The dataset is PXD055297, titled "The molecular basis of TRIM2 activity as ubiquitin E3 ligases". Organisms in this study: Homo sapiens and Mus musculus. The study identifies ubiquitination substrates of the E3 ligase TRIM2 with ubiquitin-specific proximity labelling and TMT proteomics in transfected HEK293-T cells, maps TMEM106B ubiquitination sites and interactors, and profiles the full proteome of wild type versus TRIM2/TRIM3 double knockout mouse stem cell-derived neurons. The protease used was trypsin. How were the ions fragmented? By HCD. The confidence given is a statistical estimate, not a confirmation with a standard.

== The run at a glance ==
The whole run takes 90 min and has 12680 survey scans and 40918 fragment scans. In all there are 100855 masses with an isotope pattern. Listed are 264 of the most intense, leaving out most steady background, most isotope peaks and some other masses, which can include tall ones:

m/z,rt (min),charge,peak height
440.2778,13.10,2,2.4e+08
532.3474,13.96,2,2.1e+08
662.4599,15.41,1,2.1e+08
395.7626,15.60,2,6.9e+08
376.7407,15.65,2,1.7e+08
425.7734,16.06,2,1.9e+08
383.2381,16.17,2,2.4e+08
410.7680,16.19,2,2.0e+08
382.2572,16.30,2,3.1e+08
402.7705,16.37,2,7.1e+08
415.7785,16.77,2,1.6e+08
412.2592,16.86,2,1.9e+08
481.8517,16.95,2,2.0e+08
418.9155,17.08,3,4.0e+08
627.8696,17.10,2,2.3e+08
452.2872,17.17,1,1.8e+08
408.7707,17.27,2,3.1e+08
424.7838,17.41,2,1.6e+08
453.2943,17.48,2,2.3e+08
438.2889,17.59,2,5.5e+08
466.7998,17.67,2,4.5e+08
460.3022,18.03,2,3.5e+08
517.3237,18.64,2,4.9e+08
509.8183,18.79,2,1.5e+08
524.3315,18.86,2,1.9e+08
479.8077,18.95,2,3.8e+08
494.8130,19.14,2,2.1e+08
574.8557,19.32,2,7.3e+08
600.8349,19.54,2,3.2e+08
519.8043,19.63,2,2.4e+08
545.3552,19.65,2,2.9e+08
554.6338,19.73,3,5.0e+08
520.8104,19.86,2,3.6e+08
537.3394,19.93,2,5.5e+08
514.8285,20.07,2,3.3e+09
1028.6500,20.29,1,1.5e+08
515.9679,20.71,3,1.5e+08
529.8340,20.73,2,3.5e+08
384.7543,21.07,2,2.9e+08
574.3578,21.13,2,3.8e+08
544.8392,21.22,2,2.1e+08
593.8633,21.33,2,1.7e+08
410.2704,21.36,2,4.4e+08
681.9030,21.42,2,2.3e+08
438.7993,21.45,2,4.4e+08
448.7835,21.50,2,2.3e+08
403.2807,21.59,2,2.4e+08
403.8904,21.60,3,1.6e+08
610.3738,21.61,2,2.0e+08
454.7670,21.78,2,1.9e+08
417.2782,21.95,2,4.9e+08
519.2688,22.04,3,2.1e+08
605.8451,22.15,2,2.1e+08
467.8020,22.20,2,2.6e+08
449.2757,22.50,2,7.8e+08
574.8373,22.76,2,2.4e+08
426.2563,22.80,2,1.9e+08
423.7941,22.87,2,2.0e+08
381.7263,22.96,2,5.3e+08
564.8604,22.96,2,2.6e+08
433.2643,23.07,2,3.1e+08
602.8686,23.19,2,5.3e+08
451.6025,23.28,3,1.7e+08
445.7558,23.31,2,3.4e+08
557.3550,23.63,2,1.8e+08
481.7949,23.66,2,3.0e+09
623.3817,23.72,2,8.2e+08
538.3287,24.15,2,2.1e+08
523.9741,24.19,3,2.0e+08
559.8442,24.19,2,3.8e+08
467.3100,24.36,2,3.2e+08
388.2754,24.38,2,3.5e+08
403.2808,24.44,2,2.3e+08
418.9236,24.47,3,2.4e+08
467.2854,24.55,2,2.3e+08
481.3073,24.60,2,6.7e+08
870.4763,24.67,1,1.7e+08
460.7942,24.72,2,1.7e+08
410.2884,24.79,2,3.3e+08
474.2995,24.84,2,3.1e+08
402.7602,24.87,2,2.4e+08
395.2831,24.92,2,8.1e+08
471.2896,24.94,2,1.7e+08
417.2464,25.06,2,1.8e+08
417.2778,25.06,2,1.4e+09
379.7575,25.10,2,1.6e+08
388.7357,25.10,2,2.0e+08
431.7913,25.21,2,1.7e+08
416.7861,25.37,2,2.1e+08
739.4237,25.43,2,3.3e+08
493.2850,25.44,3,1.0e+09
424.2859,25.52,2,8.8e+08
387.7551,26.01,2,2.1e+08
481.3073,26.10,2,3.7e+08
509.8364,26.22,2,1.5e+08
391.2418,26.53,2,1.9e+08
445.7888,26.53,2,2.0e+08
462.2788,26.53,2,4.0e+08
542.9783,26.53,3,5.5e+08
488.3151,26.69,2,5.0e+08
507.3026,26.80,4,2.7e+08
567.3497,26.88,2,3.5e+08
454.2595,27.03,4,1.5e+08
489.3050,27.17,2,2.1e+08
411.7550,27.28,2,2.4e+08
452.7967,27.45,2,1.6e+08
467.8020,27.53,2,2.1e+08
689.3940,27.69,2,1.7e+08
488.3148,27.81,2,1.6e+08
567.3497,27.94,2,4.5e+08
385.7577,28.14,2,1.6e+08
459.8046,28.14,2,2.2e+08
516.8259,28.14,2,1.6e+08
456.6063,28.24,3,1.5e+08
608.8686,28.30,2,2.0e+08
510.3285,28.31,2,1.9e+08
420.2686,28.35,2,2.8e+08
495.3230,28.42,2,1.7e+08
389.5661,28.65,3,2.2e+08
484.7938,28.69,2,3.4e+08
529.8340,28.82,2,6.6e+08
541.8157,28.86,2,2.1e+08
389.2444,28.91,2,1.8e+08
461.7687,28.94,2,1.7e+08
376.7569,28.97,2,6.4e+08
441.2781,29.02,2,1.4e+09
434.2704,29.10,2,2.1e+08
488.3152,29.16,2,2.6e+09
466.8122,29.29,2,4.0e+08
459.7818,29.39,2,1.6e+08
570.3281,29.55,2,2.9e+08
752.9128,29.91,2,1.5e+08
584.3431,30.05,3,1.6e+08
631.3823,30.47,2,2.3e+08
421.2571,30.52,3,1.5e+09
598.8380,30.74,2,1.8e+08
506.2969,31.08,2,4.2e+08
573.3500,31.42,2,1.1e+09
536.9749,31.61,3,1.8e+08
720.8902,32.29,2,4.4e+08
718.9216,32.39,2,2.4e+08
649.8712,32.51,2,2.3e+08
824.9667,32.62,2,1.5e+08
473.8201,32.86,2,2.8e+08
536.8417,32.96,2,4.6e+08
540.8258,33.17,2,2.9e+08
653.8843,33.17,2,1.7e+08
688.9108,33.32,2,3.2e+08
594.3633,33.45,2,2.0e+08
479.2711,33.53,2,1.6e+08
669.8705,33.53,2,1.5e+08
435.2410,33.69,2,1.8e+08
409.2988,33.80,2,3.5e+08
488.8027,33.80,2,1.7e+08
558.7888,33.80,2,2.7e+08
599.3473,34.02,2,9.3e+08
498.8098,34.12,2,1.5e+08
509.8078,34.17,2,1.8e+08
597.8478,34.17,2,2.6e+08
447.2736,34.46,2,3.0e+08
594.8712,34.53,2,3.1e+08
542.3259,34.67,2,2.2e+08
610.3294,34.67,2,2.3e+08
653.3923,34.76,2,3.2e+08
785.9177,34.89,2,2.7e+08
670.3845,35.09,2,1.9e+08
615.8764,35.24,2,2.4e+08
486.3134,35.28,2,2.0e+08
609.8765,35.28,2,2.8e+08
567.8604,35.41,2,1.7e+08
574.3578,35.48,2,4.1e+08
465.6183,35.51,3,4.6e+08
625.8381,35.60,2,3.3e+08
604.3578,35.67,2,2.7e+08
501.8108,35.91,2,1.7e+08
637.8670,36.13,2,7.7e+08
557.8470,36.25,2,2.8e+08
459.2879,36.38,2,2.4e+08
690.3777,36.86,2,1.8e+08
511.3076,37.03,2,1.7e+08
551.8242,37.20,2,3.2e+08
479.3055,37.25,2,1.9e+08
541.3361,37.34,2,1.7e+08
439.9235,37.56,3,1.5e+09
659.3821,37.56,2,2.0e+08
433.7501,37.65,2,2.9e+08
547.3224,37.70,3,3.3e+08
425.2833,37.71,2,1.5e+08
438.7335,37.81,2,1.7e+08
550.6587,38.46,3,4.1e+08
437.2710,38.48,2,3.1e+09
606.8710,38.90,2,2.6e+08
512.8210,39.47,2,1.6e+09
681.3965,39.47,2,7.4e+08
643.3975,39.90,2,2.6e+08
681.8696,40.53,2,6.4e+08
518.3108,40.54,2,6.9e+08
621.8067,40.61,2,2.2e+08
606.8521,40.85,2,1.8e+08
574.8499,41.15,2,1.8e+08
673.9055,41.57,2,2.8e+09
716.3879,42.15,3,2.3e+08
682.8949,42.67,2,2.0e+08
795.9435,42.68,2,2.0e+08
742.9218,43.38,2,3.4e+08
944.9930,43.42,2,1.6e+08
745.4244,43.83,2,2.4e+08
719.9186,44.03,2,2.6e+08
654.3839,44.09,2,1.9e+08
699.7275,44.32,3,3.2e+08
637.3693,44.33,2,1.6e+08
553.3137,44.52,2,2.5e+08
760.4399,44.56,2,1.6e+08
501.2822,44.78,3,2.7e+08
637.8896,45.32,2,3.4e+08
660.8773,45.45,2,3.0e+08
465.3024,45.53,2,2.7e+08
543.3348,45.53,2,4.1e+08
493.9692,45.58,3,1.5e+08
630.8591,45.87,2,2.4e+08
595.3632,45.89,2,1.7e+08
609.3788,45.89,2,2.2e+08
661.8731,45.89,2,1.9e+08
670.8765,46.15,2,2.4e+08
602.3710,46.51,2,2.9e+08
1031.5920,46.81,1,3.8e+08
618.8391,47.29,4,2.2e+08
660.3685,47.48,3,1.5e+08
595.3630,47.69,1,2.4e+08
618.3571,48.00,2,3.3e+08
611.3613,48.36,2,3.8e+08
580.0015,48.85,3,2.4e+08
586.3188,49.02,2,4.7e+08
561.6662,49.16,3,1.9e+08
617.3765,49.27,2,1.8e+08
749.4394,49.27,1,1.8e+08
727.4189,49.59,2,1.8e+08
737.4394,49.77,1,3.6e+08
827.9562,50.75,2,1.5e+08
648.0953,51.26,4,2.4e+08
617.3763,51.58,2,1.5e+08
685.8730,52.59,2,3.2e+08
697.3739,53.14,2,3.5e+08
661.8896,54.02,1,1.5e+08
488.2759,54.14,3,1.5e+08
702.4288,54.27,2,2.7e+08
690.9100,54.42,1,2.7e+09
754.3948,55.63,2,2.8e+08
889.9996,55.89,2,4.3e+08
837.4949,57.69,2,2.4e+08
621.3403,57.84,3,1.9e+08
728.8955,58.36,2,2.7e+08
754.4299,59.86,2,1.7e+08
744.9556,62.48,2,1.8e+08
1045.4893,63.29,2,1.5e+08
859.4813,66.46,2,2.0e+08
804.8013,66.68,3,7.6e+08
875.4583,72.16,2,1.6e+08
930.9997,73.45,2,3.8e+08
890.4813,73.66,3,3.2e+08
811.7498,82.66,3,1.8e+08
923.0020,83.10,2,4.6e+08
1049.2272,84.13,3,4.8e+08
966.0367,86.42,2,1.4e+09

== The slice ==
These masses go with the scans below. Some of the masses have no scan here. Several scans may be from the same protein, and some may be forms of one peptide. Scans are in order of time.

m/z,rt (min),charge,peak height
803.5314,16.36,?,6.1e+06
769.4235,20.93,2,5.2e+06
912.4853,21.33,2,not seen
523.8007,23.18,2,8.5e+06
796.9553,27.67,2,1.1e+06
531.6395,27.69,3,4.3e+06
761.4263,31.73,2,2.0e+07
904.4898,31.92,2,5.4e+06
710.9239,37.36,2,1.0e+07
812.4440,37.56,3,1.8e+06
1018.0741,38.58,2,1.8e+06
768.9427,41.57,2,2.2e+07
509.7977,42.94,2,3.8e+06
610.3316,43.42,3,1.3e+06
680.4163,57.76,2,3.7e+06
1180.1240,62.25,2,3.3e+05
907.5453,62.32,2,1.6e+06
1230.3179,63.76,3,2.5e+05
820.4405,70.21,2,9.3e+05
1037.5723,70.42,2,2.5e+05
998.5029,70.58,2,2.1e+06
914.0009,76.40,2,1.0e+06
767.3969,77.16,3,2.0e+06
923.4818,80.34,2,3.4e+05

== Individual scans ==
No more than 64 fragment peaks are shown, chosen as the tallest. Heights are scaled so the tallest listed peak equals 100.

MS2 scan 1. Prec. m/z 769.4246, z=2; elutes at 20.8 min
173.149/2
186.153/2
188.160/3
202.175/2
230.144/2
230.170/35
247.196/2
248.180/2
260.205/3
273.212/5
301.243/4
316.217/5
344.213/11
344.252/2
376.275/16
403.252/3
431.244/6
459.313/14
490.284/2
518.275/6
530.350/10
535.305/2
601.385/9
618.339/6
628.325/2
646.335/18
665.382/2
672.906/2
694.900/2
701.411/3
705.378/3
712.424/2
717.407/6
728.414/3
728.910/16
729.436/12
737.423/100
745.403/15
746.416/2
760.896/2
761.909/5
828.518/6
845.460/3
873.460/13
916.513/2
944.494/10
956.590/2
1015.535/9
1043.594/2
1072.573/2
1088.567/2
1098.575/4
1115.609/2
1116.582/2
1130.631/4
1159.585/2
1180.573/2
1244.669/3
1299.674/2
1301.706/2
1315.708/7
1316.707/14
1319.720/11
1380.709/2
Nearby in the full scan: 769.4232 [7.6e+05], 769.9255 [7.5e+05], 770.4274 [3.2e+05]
Peak identities:
mz,ion
376.275,y1
665.382,y4
344.213,b1
431.244,b2
518.275,b3
646.335,b4
745.403,b5
873.460,b6
944.494,b7
1015.535,b8
459.313,y2-CH4SO
530.350,y3-CH4SO
601.385,y4-CH4SO
828.518,y6-CH4SO
1130.631,y9-CH4SO
628.325,b4-H2O
1098.575,b9-CH4SO
316.217,a1
403.252,a2
490.284,a3
618.339,a4
717.407,a5
845.460,a6
737.423,p-CH4SO++
230.170,tag ion
Top hit: (tmt)-NSSQVQAAM(ox)K(tmt)
Posterior probability: 0.99

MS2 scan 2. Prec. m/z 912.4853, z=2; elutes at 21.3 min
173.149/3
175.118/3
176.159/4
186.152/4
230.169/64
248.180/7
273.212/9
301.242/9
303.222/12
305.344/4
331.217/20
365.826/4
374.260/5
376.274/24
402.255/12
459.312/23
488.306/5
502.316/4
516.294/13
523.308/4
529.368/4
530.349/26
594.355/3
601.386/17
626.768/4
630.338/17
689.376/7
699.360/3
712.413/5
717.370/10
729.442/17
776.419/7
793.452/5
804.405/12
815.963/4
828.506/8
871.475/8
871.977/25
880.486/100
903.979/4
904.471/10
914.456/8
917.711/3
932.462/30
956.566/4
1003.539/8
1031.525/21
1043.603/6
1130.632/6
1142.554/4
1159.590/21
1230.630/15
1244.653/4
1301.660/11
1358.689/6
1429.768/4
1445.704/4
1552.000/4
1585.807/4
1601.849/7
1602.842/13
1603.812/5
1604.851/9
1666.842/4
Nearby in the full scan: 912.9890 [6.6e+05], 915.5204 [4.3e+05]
Relative to scan 1, this peptide measures about 286.12 Da heavier. The peaks in common include that scan's y1. Moved by the same mass: that scan's b1 to 630.338 (b4 here), b2 to 717.370 (b5 here), b3 to 804.405 (b6 here), b4 to 932.462 (b7 here), b5 to 1031.525 (b8 here).
Peak identities:
mz,ion
376.274,y1
523.308,y2
594.355,y3
793.452,y5
331.217,b1
402.255,b2
516.294,b3
630.338,b4
717.370,b5
804.405,b6
932.462,b7
1031.525,b8
1159.590,b9
1230.630,b10
1301.660,b11
459.312,y2-CH4SO
530.349,y3-CH4SO
601.386,y4-CH4SO
729.442,y5-CH4SO
776.419,y5-NH3
828.506,y6-CH4SO
956.566,y7-CH4SO
1003.539,y7-NH3
1043.603,y8-CH4SO
1130.632,y9-CH4SO
699.360,b5-H2O
914.456,b7-H2O
1142.554,b9-NH3
303.222,a1
374.260,a2
488.306,a3
689.376,a5
904.471,a7
880.486,p-CH4SO++
903.979,p-NH3++
230.169,tag ion
Top hit: (tmt)-TANNSSQVQAAM(ox)K(tmt)
Posterior probability: 0.99

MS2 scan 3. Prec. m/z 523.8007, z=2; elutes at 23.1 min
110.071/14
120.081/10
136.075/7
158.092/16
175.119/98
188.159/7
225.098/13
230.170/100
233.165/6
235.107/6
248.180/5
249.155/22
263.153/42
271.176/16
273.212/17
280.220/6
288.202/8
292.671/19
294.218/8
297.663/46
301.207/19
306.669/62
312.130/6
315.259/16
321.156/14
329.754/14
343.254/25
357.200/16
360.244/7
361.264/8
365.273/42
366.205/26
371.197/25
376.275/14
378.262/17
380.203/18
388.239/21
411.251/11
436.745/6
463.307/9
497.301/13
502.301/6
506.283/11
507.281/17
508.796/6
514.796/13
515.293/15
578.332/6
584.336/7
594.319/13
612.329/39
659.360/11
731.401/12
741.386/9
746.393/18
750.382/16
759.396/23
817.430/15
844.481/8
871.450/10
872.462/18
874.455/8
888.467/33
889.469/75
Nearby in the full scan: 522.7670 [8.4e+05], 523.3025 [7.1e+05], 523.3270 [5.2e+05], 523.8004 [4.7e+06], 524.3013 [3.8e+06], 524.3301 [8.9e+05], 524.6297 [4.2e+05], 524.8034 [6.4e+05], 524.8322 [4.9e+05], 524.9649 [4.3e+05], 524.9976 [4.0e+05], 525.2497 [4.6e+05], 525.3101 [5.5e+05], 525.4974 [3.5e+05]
Peak identities:
mz,ion
175.119,y1
288.202,y2
659.360,y5
746.393,y6
301.207,b1
388.239,b2
612.329,b4
306.669,b4++
759.396,b5
380.203,b5++
436.745,b6++
158.092,y1-NH3
271.176,y2-NH3
507.281,b3-H2O
594.319,b4-H2O
297.663,b4-H2O++
741.386,b5-H2O
371.197,b5-H2O++
273.212,a1
360.244,a2
497.301,a3
584.336,a4
731.401,a5
514.796,p-H2O++
225.098,internal SH
235.107,internal SF
312.130,internal SHS
110.071,imm. H
120.081,imm. F
230.170,tag ion
515.293,p-H2O++ 13C
Top hit: (tmt)-ASHSFLR
Posterior probability: 0.80

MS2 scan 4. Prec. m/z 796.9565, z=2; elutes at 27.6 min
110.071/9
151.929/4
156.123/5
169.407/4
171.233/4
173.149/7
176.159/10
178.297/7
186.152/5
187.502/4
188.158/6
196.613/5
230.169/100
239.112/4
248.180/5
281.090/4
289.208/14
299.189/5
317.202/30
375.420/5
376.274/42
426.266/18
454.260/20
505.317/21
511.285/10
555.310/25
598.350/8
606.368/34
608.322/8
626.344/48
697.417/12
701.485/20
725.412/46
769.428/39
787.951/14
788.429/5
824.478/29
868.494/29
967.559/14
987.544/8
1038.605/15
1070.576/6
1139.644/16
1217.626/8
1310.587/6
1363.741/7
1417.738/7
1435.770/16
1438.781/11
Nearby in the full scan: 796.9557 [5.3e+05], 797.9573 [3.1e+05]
Peak identities:
mz,ion
376.274,y1
505.317,y2
606.368,y3
769.428,y4
868.494,y5
967.559,y6
1038.605,y7
1139.644,y8
317.202,b1
454.260,b2
555.310,b3
626.344,b4
725.412,b5
824.478,b6
987.544,b7
1217.626,b9
511.285,y7-NH3++
1070.576,b8-H2O
289.208,a1
426.266,a2
598.350,a4
697.417,a5
787.951,p-H2O++
239.112,internal HT
110.071,imm. H
230.169,tag ion
Top hit: (tmt)-SHTAVVYTEK(tmt)
Posterior probability: 0.99

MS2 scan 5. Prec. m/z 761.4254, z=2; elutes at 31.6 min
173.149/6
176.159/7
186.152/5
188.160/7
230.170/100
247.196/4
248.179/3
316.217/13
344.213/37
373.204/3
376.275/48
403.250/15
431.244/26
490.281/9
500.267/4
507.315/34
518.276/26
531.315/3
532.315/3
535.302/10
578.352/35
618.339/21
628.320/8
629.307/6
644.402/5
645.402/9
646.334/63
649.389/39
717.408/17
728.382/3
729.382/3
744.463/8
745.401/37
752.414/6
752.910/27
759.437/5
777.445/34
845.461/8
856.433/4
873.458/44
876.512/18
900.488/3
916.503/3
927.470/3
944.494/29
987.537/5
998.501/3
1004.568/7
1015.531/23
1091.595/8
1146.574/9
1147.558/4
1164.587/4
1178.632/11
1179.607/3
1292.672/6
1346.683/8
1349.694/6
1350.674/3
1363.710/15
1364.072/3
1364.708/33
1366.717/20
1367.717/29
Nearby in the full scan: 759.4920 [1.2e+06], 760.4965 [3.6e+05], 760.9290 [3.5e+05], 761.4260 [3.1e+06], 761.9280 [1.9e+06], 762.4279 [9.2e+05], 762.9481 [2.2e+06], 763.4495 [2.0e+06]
Against scan 1, the neutral mass is about 16.00 Da lighter. Recurring here: scan 1's b2, b3, b4, b5, b6, b7, b8 and y1. Moved by the same mass: scan 1's y4 to 649.389.
Peak identities:
mz,ion
376.275,y1
507.315,y2
578.352,y3
649.389,y4
777.445,y5
876.512,y6
1004.568,y7
1091.595,y8
1178.632,y9
344.213,b1
431.244,b2
518.276,b3
646.334,b4
745.401,b5
873.458,b6
944.494,b7
1015.531,b8
1146.574,b9
987.537,y7-NH3
500.267,b3-H2O
628.320,b4-H2O
629.307,b4-NH3
728.382,b5-NH3
856.433,b6-NH3
927.470,b7-NH3
998.501,b8-NH3
316.217,a1
403.250,a2
490.281,a3
618.339,a4
717.408,a5
845.461,a6
916.503,a7
752.414,p-H2O++
752.910,p-NH3++
230.170,tag ion
Top hit: (tmt)-NSSQVQAAMK(tmt)
Posterior probability: 0.99

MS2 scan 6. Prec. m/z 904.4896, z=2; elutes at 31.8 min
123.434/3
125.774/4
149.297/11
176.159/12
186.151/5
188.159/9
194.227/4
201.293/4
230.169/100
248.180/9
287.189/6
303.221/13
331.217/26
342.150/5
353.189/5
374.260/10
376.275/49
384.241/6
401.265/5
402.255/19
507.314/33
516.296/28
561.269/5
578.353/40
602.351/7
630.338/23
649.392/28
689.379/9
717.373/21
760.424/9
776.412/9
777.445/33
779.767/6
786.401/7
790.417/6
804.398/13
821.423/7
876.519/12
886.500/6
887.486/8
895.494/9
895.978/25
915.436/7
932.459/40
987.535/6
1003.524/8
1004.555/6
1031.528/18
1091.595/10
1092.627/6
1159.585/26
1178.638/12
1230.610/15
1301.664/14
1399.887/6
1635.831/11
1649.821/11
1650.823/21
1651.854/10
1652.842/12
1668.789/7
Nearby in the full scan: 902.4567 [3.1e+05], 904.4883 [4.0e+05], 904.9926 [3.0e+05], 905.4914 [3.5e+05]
Against scan 2, the neutral mass is about 15.99 Da lighter. The peaks in common include scan 2's b5, b6, b7, b8, b9, b10, b11 and y1. Shifted by that mass: scan 2's y2 to 507.314, y3 to 578.353, y5 to 777.445.
Peak identities:
mz,ion
376.275,y1
507.314,y2
578.353,y3
649.392,y4
777.445,y5
876.519,y6
1091.595,y8
1178.638,y9
331.217,b1
402.255,b2
516.296,b3
630.338,b4
717.373,b5
804.398,b6
932.459,b7
1031.528,b8
1159.585,b9
1230.610,b10
1301.664,b11
760.424,y5-NH3
987.535,y7-NH3
384.241,b2-H2O
786.401,b6-H2O
915.436,b7-NH3
303.221,a1
374.260,a2
689.379,a5
776.412,a6
895.494,p-H2O++
895.978,p-NH3++
230.169,tag ion
Top hit: (tmt)-TANNSSQVQAAMK(tmt)
Posterior probability: 0.99

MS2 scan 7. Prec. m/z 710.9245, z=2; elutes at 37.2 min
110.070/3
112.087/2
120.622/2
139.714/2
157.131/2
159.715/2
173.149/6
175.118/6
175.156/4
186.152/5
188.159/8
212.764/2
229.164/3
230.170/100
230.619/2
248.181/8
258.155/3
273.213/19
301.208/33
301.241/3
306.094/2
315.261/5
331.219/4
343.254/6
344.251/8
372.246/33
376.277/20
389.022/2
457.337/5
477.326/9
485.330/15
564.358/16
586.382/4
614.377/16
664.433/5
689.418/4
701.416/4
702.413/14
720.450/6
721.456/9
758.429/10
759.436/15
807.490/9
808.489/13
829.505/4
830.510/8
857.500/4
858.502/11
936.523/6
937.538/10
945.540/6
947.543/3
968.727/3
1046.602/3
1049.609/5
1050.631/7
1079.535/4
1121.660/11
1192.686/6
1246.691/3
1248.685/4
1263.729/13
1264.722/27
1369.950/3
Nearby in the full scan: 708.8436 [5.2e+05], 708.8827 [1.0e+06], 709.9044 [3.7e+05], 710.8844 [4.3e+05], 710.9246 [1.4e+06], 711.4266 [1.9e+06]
Peak identities:
mz,ion
376.277,y1
477.326,y2
564.358,y3
720.450,y5
807.490,y6
936.523,y7
1049.609,y8
301.208,b1
372.246,b2
485.330,b3
614.377,b4
758.429,b6
857.500,b7
273.213,a1
344.251,a2
457.337,a3
586.382,a4
829.505,a7
702.413,p-NH3++
230.170,tag ion
Top hit: (tmt)-AALESGVSTK(tmt)
Posterior probability: 0.99

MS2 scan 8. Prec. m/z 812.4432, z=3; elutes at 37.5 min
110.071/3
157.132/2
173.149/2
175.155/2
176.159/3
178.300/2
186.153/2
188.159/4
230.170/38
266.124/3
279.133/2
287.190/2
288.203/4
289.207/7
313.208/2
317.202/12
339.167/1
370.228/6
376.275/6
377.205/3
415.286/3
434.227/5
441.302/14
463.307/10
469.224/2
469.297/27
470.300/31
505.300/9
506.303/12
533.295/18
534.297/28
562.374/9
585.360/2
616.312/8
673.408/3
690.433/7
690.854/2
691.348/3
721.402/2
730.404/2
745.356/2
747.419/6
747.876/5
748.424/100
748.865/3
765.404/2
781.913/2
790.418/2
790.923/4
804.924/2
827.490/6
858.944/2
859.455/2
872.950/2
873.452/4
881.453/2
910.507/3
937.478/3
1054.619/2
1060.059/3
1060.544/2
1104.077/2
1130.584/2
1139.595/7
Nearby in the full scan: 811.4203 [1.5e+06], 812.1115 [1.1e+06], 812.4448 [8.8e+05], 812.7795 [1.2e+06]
Peak identities:
mz,ion
376.275,y1
463.307,y2
562.374,y3
690.433,y4
827.490,y5
1054.619,y7
317.202,b1
616.312,b4
745.356,b5
690.854,b8++
747.876,b9++
872.950,b11++
673.408,y4-NH3
289.207,a1
110.071,imm. H
230.170,tag ion
873.452,b11++ 13C
Top hit: (tmt)-SPSDEYK(tmt)DNLHQVSK(tmt) with an M+1 precursor
Posterior probability: 0.99

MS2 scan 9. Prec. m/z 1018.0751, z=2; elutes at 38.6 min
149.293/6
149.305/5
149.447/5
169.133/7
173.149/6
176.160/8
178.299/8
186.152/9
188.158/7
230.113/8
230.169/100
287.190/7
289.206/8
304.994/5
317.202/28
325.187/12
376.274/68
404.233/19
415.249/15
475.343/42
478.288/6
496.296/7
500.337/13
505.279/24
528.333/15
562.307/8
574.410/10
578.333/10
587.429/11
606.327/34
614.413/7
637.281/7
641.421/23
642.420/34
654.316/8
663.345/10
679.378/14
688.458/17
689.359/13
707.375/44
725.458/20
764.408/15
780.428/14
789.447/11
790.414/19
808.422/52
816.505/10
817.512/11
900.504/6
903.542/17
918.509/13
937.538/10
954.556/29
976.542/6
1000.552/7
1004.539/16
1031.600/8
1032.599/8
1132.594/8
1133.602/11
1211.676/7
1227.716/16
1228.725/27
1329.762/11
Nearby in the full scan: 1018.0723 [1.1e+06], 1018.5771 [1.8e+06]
Peak identities:
mz,ion
376.274,y1
475.343,y2
574.410,y3
688.458,y4
816.505,y6
903.542,y7
1031.600,y8
1227.716,y10
317.202,b1
404.233,b2
505.279,b3
606.327,b4
707.375,b5
808.422,b6
1004.539,b8
1132.594,b9
689.359,b5-H2O
790.414,b6-H2O
289.206,a1
578.333,a4
679.378,a5
780.428,a6
976.542,a8
325.187,internal PVQ
230.169,tag ion
1032.599,y8 13C
1133.602,b9 13C
Top hit: (tmt)-SSTTTTPVQSGANVVK(tmt)
Posterior probability: 0.99

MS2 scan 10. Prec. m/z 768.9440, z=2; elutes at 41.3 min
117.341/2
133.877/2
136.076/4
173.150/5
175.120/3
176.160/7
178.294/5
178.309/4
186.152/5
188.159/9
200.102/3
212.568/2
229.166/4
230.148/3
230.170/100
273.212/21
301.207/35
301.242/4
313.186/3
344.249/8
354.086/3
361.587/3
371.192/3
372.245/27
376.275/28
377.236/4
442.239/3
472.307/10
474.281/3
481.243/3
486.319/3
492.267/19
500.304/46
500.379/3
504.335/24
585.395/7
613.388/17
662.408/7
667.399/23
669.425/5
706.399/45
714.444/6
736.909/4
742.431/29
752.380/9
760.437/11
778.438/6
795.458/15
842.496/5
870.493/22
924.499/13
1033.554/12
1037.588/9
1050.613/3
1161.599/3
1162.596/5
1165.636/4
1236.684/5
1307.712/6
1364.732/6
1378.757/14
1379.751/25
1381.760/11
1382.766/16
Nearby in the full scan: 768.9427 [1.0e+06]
Peak identities:
mz,ion
376.275,y1
504.335,y2
667.399,y3
795.458,y4
924.499,y5
1037.588,y6
1165.636,y7
1236.684,y8
301.207,b1
372.245,b2
500.304,b3
613.388,b4
742.431,b5
870.493,b6
1033.554,b7
778.438,y4-NH3
273.212,a1
344.249,a2
472.307,a3
585.395,a4
842.496,a6
760.437,p-NH3++
200.102,internal AQ
313.186,internal AQL
371.192,internal QLE
136.076,imm. Y
230.170,tag ion
Top hit: (tmt)-AAQLEQYQK(tmt)
Posterior probability: 0.99

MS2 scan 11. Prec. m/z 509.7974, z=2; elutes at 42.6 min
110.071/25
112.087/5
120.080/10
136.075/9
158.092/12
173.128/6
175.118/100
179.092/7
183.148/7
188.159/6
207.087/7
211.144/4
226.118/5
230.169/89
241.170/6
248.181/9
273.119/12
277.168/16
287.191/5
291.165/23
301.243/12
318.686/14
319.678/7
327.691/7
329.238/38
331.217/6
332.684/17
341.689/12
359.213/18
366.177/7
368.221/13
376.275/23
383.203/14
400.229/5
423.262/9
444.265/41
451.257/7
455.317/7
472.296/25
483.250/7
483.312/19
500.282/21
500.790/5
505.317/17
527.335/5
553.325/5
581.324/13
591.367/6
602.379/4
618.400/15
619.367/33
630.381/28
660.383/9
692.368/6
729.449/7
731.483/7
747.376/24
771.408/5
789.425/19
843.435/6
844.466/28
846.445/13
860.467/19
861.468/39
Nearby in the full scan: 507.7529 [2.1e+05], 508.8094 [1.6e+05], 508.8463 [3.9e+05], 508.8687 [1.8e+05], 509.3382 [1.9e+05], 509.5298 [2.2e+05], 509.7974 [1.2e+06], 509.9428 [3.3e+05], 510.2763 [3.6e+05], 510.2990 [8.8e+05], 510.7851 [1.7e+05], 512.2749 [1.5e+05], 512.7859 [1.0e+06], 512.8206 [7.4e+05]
Peak identities:
mz,ion
175.118,y1
692.368,y6
483.312,b3
630.381,b4
729.449,b5
844.466,b6
158.092,y1-NH3
273.119,y2-NH3
455.317,a3
500.790,p-H2O++
112.087,imm. R-NH3
120.080,imm. F
230.169,tag ion
Top hit: (tmt)-PGVFVDR
Posterior probability: 0.70

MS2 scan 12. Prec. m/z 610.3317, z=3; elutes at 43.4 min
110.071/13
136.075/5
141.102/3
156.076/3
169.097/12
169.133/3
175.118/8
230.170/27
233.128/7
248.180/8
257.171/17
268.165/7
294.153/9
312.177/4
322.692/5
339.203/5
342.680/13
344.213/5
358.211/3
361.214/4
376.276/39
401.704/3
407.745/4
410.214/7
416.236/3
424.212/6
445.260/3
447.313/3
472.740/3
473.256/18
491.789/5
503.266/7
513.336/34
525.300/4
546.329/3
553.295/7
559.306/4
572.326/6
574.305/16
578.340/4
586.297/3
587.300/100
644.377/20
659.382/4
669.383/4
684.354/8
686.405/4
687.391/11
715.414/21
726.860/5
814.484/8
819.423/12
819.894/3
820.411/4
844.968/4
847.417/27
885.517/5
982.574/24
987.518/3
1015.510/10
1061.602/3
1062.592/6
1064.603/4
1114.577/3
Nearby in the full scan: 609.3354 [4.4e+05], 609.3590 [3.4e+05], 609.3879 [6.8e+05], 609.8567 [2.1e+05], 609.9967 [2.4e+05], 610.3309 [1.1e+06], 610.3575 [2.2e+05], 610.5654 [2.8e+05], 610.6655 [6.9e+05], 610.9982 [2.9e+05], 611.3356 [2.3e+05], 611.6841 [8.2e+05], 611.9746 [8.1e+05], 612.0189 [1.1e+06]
Peak identities:
mz,ion
376.276,y1
513.336,y2
257.171,y2++
644.377,y3
322.692,y3++
715.414,y4
358.211,y4++
814.484,y5
407.745,y5++
885.517,y6
982.574,y7
491.789,y7++
344.213,b1
473.256,b2
587.300,b3
684.354,b4
847.417,b5
1015.510,b7
1114.577,b8
445.260,a2
559.306,a3
819.423,a5
987.518,a7
141.102,internal PA-CO
169.097,internal PA
268.165,internal PAV
339.203,internal PAVA
110.071,imm. H
136.075,imm. Y
230.170,tag ion
Top hit: (tmt)-NENPYPAVAMHK(tmt)
Posterior probability: 0.99

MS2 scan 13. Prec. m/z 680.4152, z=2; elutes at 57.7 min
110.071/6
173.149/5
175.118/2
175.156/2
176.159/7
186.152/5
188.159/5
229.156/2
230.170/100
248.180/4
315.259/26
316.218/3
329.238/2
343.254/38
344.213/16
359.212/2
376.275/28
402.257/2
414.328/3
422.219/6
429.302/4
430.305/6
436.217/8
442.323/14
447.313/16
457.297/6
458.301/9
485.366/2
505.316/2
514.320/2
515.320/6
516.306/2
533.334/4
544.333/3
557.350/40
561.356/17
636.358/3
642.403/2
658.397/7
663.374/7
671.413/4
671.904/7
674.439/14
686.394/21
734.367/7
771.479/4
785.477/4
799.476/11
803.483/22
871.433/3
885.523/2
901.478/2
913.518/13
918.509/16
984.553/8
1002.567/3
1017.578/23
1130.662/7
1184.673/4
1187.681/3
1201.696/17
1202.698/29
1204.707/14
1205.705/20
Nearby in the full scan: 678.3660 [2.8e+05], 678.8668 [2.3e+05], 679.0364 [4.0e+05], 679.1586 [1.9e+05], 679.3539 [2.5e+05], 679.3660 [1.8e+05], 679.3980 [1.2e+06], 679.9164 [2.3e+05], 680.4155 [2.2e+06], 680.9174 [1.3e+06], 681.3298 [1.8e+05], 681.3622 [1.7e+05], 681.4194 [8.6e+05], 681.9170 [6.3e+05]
Peak identities:
mz,ion
376.275,y1
447.313,y2
561.356,y3
674.439,y4
803.483,y5
918.509,y6
1017.578,y7
343.254,b1
442.323,b2
557.350,b3
686.394,b4
799.476,b5
913.518,b6
984.553,b7
429.302,y2-H2O
544.333,y3-NH3
785.477,y5-H2O
901.478,y6-NH3
315.259,a1
414.328,a2
658.397,a4
771.479,a5
885.523,a6
671.413,p-H2O++
671.904,p-NH3++
230.170,tag ion
Top hit: (tmt)-IVDELNAK(tmt)
Posterior probability: 0.99

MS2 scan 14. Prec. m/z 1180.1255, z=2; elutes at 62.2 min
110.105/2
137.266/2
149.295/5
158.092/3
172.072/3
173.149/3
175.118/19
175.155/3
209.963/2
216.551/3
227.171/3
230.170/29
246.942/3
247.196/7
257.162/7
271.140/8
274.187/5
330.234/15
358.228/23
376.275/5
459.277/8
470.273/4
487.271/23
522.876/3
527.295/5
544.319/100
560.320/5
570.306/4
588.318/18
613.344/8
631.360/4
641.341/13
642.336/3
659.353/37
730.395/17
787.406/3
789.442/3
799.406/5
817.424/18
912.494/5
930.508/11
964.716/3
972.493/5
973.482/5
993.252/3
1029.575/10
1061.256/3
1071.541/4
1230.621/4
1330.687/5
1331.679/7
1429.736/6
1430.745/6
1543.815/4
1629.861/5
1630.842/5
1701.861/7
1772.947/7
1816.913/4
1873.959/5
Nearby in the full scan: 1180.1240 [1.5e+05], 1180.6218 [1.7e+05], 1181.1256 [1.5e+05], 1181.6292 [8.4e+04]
Peak identities:
mz,ion
175.118,y1
274.187,y2
544.319,y5
787.406,y7
972.493,y9
1429.736,y14
1629.861,y16
358.228,b1
487.271,b2
588.318,b3
659.353,b4
730.395,b5
817.424,b6
930.508,b7
1029.575,b8
158.092,y1-NH3
257.162,y2-NH3
470.273,y4-NH3
527.295,y5-NH3
570.306,b3-H2O
641.341,b4-H2O
799.406,b6-H2O
912.494,b7-H2O
330.234,a1
459.277,a2
560.320,a3
631.360,a4
172.072,internal GN
271.140,internal GNV
230.170,tag ion
1430.745,y14 13C
Top hit: (tmt)-QETAASLVTSAVGQQN(deam)GNVVR
Posterior probability: 0.90
Close rivals: (tmt)-QETAASLVTSAVGQQ(deam)NGNVVR (confidence 0.05)
The site of the modification is ambiguous.

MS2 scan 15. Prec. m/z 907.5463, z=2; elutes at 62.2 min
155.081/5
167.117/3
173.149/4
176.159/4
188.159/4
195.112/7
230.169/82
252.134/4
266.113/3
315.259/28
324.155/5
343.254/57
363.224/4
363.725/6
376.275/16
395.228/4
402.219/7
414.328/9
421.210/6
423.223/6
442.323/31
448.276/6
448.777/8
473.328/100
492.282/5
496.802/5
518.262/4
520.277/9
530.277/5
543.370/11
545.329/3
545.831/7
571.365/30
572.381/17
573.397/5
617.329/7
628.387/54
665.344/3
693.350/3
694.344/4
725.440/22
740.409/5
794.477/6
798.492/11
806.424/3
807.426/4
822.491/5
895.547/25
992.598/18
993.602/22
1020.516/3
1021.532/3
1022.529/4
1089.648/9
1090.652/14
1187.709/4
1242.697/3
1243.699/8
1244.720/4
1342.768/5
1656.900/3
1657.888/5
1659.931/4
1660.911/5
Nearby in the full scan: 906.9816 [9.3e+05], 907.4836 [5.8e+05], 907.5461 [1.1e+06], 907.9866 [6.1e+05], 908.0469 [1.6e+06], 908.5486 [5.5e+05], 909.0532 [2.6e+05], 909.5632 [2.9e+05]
Peak identities:
mz,ion
376.275,y1
473.328,y2
798.492,y5
895.547,y6
448.276,y6++
992.598,y7
496.802,y7++
1089.648,y8
545.329,y8++
343.254,b1
442.323,b2
571.365,b3
628.387,b4
725.440,b5
822.491,b6
1242.697,b10
315.259,a1
414.328,a2
543.370,a3
155.081,internal GP
167.117,internal PP-CO
195.112,internal PP
252.134,internal GPP
324.155,internal PPE
421.210,internal PPPE
423.223,internal PPEV
518.262,internal PPPPE
520.277,internal PPPEV
617.329,internal PPPPEV
230.169,tag ion
993.602,y7 13C
Top hit: (tmt)-LVEGPPPPPEVPK(tmt)
Posterior probability: 0.99

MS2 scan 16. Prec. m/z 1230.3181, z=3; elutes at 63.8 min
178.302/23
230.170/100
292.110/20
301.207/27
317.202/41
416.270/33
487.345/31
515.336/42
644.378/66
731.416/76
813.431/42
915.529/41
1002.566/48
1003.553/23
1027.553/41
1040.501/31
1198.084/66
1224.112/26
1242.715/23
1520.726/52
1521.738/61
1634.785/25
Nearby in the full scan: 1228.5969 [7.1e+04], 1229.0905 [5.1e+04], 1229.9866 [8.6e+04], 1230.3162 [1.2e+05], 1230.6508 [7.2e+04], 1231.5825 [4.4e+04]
Peak identities:
mz,ion
1520.726,y14
317.202,b1
416.270,b2
515.336,b3
644.378,b4
731.416,b5
915.529,b7
1002.566,b8
1027.553,b16++
487.345,a3
813.431,internal PNK(tmt)ED
230.170,tag ion
1521.738,y14 13C
Top hit: (tmt)-SVVESIASPAAPNK(tmt)EDIPPSAENANSTTLYR with an M+2 precursor
Posterior probability: 0.75
Close rivals: (tmt)-SVVESIASPAAPNK(tmt)EDIPPSAENAN(deam)STTLYR with an M+1 precursor (confidence 0.05); (tmt)-SVVESIASPAAPNK(tmt)EDIPPSAEN(deam)ANSTTLYR with an M+1 precursor (confidence 0.05)
The extra dalton could be deamidation or an isotope peak.

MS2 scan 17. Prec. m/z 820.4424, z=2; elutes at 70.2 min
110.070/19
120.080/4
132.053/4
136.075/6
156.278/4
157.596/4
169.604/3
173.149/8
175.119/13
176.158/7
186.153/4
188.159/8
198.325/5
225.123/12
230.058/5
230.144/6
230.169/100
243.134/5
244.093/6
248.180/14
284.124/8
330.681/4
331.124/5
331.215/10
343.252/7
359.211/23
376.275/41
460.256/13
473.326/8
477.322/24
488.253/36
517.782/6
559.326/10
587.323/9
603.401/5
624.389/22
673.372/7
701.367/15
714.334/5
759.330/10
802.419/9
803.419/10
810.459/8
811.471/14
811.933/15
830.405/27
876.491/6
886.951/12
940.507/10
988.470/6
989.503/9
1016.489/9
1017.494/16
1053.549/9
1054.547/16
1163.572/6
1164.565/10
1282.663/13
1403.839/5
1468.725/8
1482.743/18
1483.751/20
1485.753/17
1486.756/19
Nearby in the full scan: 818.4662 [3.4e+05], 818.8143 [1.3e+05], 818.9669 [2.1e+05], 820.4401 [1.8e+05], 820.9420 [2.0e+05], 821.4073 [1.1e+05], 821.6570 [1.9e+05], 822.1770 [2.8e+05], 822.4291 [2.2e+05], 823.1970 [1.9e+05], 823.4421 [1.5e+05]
Peak identities:
mz,ion
376.275,y1
477.322,y2
624.389,y3
810.459,y4
1053.549,y6
359.211,b1
488.253,b2
587.323,b3
701.367,b4
830.405,b5
1016.489,b6
331.215,a1
460.256,a2
559.326,a3
673.372,a4
811.933,p-NH3++
120.080,imm. F
230.169,tag ion
Top hit: (tmt)-EEVNEWFTK(tmt)
Posterior probability: 0.99

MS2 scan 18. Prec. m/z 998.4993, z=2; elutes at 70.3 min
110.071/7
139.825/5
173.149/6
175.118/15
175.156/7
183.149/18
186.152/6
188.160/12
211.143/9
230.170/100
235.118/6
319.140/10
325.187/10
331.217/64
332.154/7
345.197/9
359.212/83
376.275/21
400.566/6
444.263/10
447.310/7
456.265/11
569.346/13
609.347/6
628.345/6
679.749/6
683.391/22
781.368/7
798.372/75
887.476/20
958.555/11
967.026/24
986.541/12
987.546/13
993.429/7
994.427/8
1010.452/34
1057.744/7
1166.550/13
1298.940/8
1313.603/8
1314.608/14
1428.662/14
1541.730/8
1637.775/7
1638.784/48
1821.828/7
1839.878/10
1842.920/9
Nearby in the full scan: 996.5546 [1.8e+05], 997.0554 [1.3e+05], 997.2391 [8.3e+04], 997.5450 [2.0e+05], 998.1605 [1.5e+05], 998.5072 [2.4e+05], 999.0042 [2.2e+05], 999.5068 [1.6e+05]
Peak identities:
mz,ion
175.118,y1
798.372,y8
1010.452,y10
1166.550,y12
1313.603,y13
1637.775,y16
359.212,b1
456.265,b2
569.346,b3
683.391,b4
887.476,b6
986.541,b7
332.154,y3-NH3
993.429,y10-NH3
331.217,a1
958.555,a7
183.149,internal PL-CO
211.143,internal PL
319.140,internal NFG
325.187,internal PLN
628.345,internal PLNFGV
230.170,tag ion
987.546,b7 13C
994.427,y10-NH3 13C
Top hit: (tmt)-EPLNFGVPDGSTGFSSR
Posterior probability: 0.99

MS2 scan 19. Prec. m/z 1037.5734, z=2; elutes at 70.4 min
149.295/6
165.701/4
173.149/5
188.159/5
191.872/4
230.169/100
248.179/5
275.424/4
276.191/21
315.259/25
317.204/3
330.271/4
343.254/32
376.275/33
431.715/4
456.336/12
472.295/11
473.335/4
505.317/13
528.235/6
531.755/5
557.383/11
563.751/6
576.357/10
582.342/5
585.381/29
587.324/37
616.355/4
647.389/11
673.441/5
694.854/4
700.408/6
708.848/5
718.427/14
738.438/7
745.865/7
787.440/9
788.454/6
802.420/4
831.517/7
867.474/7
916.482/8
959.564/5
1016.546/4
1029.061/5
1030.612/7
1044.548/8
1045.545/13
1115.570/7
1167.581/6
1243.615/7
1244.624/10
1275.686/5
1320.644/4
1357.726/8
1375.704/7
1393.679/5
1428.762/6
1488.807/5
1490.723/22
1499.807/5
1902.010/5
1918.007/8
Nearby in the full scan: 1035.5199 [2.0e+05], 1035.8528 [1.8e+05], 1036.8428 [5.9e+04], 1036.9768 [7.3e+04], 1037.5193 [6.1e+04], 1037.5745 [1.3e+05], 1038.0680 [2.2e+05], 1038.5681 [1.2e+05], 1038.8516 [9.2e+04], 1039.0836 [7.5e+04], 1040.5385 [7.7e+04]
Peak identities:
mz,ion
376.275,y1
505.317,y2
576.357,y3
647.389,y4
718.427,y5
831.517,y6
959.564,y7
1030.612,y8
343.254,b1
472.295,b2
587.324,b3
700.408,b4
787.440,b5
1044.548,b7
1115.570,b8
1243.615,b9
1357.726,y11-NH3
315.259,a1
1016.546,a7
1029.061,p-NH3++
230.169,tag ion
1244.624,b9 13C
Top hit: (tmt)-IEDLSQEAQLAAAEK(tmt)
Posterior probability: 0.99

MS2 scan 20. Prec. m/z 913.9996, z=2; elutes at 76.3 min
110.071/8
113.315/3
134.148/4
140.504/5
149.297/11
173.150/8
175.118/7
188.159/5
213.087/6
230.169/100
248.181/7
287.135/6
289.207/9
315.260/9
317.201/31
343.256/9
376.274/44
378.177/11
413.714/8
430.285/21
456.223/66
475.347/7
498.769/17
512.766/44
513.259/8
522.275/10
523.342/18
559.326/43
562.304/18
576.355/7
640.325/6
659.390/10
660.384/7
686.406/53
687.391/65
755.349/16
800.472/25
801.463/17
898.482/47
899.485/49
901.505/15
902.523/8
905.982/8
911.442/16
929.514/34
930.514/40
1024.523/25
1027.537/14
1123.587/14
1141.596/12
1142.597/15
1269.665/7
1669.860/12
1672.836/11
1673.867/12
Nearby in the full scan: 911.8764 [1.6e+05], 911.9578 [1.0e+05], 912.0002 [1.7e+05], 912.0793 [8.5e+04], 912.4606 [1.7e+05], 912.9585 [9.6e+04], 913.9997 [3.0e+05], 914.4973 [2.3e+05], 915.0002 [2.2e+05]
Peak identities:
mz,ion
376.274,y1
523.342,y2
686.406,y3
898.482,y5
1027.537,y6
317.201,b1
430.285,b2
559.326,b3
687.391,b4
800.472,b5
929.514,b6
1141.596,b8
562.304,y7-NH3++
1123.587,b8-H2O
289.207,a1
659.390,a4
213.087,internal PD
230.169,tag ion
899.485,y5 13C
1142.597,b8 13C
Top hit: (tmt)-SLEQLEPDYFK(tmt)
Posterior probability: 0.99

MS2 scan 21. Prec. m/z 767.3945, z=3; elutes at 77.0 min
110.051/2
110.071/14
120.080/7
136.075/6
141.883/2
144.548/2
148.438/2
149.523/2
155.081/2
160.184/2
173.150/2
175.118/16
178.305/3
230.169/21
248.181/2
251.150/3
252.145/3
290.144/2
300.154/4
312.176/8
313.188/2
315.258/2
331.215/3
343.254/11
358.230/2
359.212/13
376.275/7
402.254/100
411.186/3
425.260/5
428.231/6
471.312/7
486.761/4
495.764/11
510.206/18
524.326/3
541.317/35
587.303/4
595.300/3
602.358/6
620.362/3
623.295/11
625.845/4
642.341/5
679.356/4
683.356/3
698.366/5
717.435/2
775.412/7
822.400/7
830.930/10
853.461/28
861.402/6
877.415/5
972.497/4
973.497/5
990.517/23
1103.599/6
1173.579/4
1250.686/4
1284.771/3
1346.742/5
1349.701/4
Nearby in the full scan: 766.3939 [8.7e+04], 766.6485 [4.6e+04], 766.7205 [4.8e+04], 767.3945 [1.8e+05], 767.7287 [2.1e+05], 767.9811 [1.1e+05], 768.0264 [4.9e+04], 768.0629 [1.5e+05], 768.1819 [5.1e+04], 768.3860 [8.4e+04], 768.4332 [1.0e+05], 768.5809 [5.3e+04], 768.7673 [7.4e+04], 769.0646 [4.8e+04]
Peak identities:
mz,ion
175.118,y1
312.176,y2
425.260,y3
524.326,y4
853.461,y7
990.517,y8
495.764,y8++
1103.599,y9
1250.686,y10
625.845,y10++
683.356,y11++
775.412,y13++
359.212,b1
510.206,b2
623.295,b3
972.497,y8-H2O
973.497,y8-NH3
486.761,y8-H2O++
830.930,y14-NH3++
331.215,a1
595.300,a3
251.150,internal LH
300.154,internal ALD
313.188,internal LQA
110.071,imm. H
120.080,imm. F
230.169,tag ion
Top hit: (tmt)-EC(triox)LQALDFLHSNQVIHR
Posterior probability: 0.90

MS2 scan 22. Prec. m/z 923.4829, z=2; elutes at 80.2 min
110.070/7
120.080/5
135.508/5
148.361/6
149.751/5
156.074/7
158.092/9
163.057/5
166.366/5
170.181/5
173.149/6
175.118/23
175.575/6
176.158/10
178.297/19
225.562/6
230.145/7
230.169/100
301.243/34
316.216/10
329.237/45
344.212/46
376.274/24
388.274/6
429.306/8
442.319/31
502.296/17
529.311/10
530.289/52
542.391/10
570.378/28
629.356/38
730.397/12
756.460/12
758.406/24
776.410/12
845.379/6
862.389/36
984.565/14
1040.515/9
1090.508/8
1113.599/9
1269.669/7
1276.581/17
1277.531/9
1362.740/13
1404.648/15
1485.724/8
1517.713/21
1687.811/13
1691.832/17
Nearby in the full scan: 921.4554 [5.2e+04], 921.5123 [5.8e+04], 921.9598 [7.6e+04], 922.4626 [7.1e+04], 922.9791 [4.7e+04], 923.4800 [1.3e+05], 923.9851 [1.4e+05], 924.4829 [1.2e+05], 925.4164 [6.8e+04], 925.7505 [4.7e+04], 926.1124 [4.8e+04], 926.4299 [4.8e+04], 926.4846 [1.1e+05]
Peak identities:
mz,ion
175.118,y1
862.389,y7
1090.508,y9
1276.581,y10
1404.648,y11
1517.713,y12
329.237,b1
442.319,b2
570.378,b3
756.460,b4
984.565,b6
1113.599,b7
1485.724,b10
158.092,y1-NH3
845.379,y7-NH3
301.243,a1
542.391,a3
230.169,tag ion
Top hit: (tmt)-VIQWLDENEEVSR
Posterior probability: 0.99

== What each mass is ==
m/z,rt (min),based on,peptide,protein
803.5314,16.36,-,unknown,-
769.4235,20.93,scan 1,(tmt)-NSSQVQAAM(ox)K(tmt),Tomm70
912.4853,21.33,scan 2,(tmt)-TANNSSQVQAAM(ox)K(tmt),Tomm70
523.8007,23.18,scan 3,(tmt)-ASHSFLR (uncertain),"Napb, if the peptide is right"
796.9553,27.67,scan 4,(tmt)-SHTAVVYTEK(tmt),Hcfc1
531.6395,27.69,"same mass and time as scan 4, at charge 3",(tmt)-SHTAVVYTEK(tmt),Hcfc1
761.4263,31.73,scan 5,(tmt)-NSSQVQAAMK(tmt),Tomm70
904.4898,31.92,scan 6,(tmt)-TANNSSQVQAAMK(tmt),Tomm70
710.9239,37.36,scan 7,(tmt)-AALESGVSTK(tmt),Mpp2
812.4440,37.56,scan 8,(tmt)-SPSDEYK(tmt)DNLHQVSK(tmt) with an M+1 precursor,Mrto4
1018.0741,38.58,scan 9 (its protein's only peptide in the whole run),(tmt)-SSTTTTPVQSGANVVK(tmt),Sp2 (rests on one peptide)
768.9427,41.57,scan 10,(tmt)-AAQLEQYQK(tmt),Napb (or a close relative)
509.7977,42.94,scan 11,(tmt)-PGVFVDR (uncertain),-
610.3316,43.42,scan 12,(tmt)-NENPYPAVAMHK(tmt),Sbf1
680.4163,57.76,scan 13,(tmt)-IVDELNAK(tmt),Napb
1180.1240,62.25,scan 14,(tmt)-QETAASLVTSAVGQQN(deam)GNVVR (site uncertain),Hcfc1
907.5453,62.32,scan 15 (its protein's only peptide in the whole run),(tmt)-LVEGPPPPPEVPK(tmt),Mrpl22 (rests on one peptide)
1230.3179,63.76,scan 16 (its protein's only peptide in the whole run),(tmt)-SVVESIASPAAPNK(tmt)EDIPPSAENANSTTLYR with an M+2 precursor (uncertain),Pak3 (rests on one peptide)
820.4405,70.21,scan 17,(tmt)-EEVNEWFTK(tmt),Mrto4
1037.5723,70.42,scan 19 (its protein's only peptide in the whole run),(tmt)-IEDLSQEAQLAAAEK(tmt),NACA4P (rests on one peptide)
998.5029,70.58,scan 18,(tmt)-EPLNFGVPDGSTGFSSR,Ebag9
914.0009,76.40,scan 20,(tmt)-SLEQLEPDYFK(tmt),Ebag9
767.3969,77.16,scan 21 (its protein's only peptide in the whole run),(tmt)-EC(triox)LQALDFLHSNQVIHR,Pak3 (rests on one peptide)
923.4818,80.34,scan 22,(tmt)-VIQWLDENEEVSR,Unc13a

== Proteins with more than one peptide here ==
- Scans 1, 2, 5 and 6: 2 peptides of Mitochondrial import receptor subunit TOM70 (Tomm70, Q9CZW5). These scans cover residues 454-466 of its 611 residues.
- Scans 4 and 14: 2 peptides of Host cell factor 1 (Hcfc1, Q61191). These scans cover residues 202-211 and 1053-1073 of its 2045 residues.
- Scans 8 and 17: 2 peptides of mRNA turnover protein 4 homolog (Mrto4, Q9D0I8). These scans cover residues 80-94 and 110-118 of its 239 residues.
- Scans 10 and 13: 2 peptides of Beta-soluble NSF attachment protein (Napb, P28663). These scans cover residues 172-180 and 215-222 of its 298 residues. 1 of the peptides could also come from a close relative. Scan 3 may belong here too.
- Scans 16 and 21: 2 peptides of Serine/threonine-protein kinase PAK 3 (Pak3, Q61036). These scans cover residues 220-250 and 385-401 of its 559 residues.
- Scans 18 and 20: 2 peptides of Receptor-binding cancer antigen expressed on SiSo cells (Ebag9, Q9D0V7). These scans cover residues 86-96 and 114-130 of its 213 residues.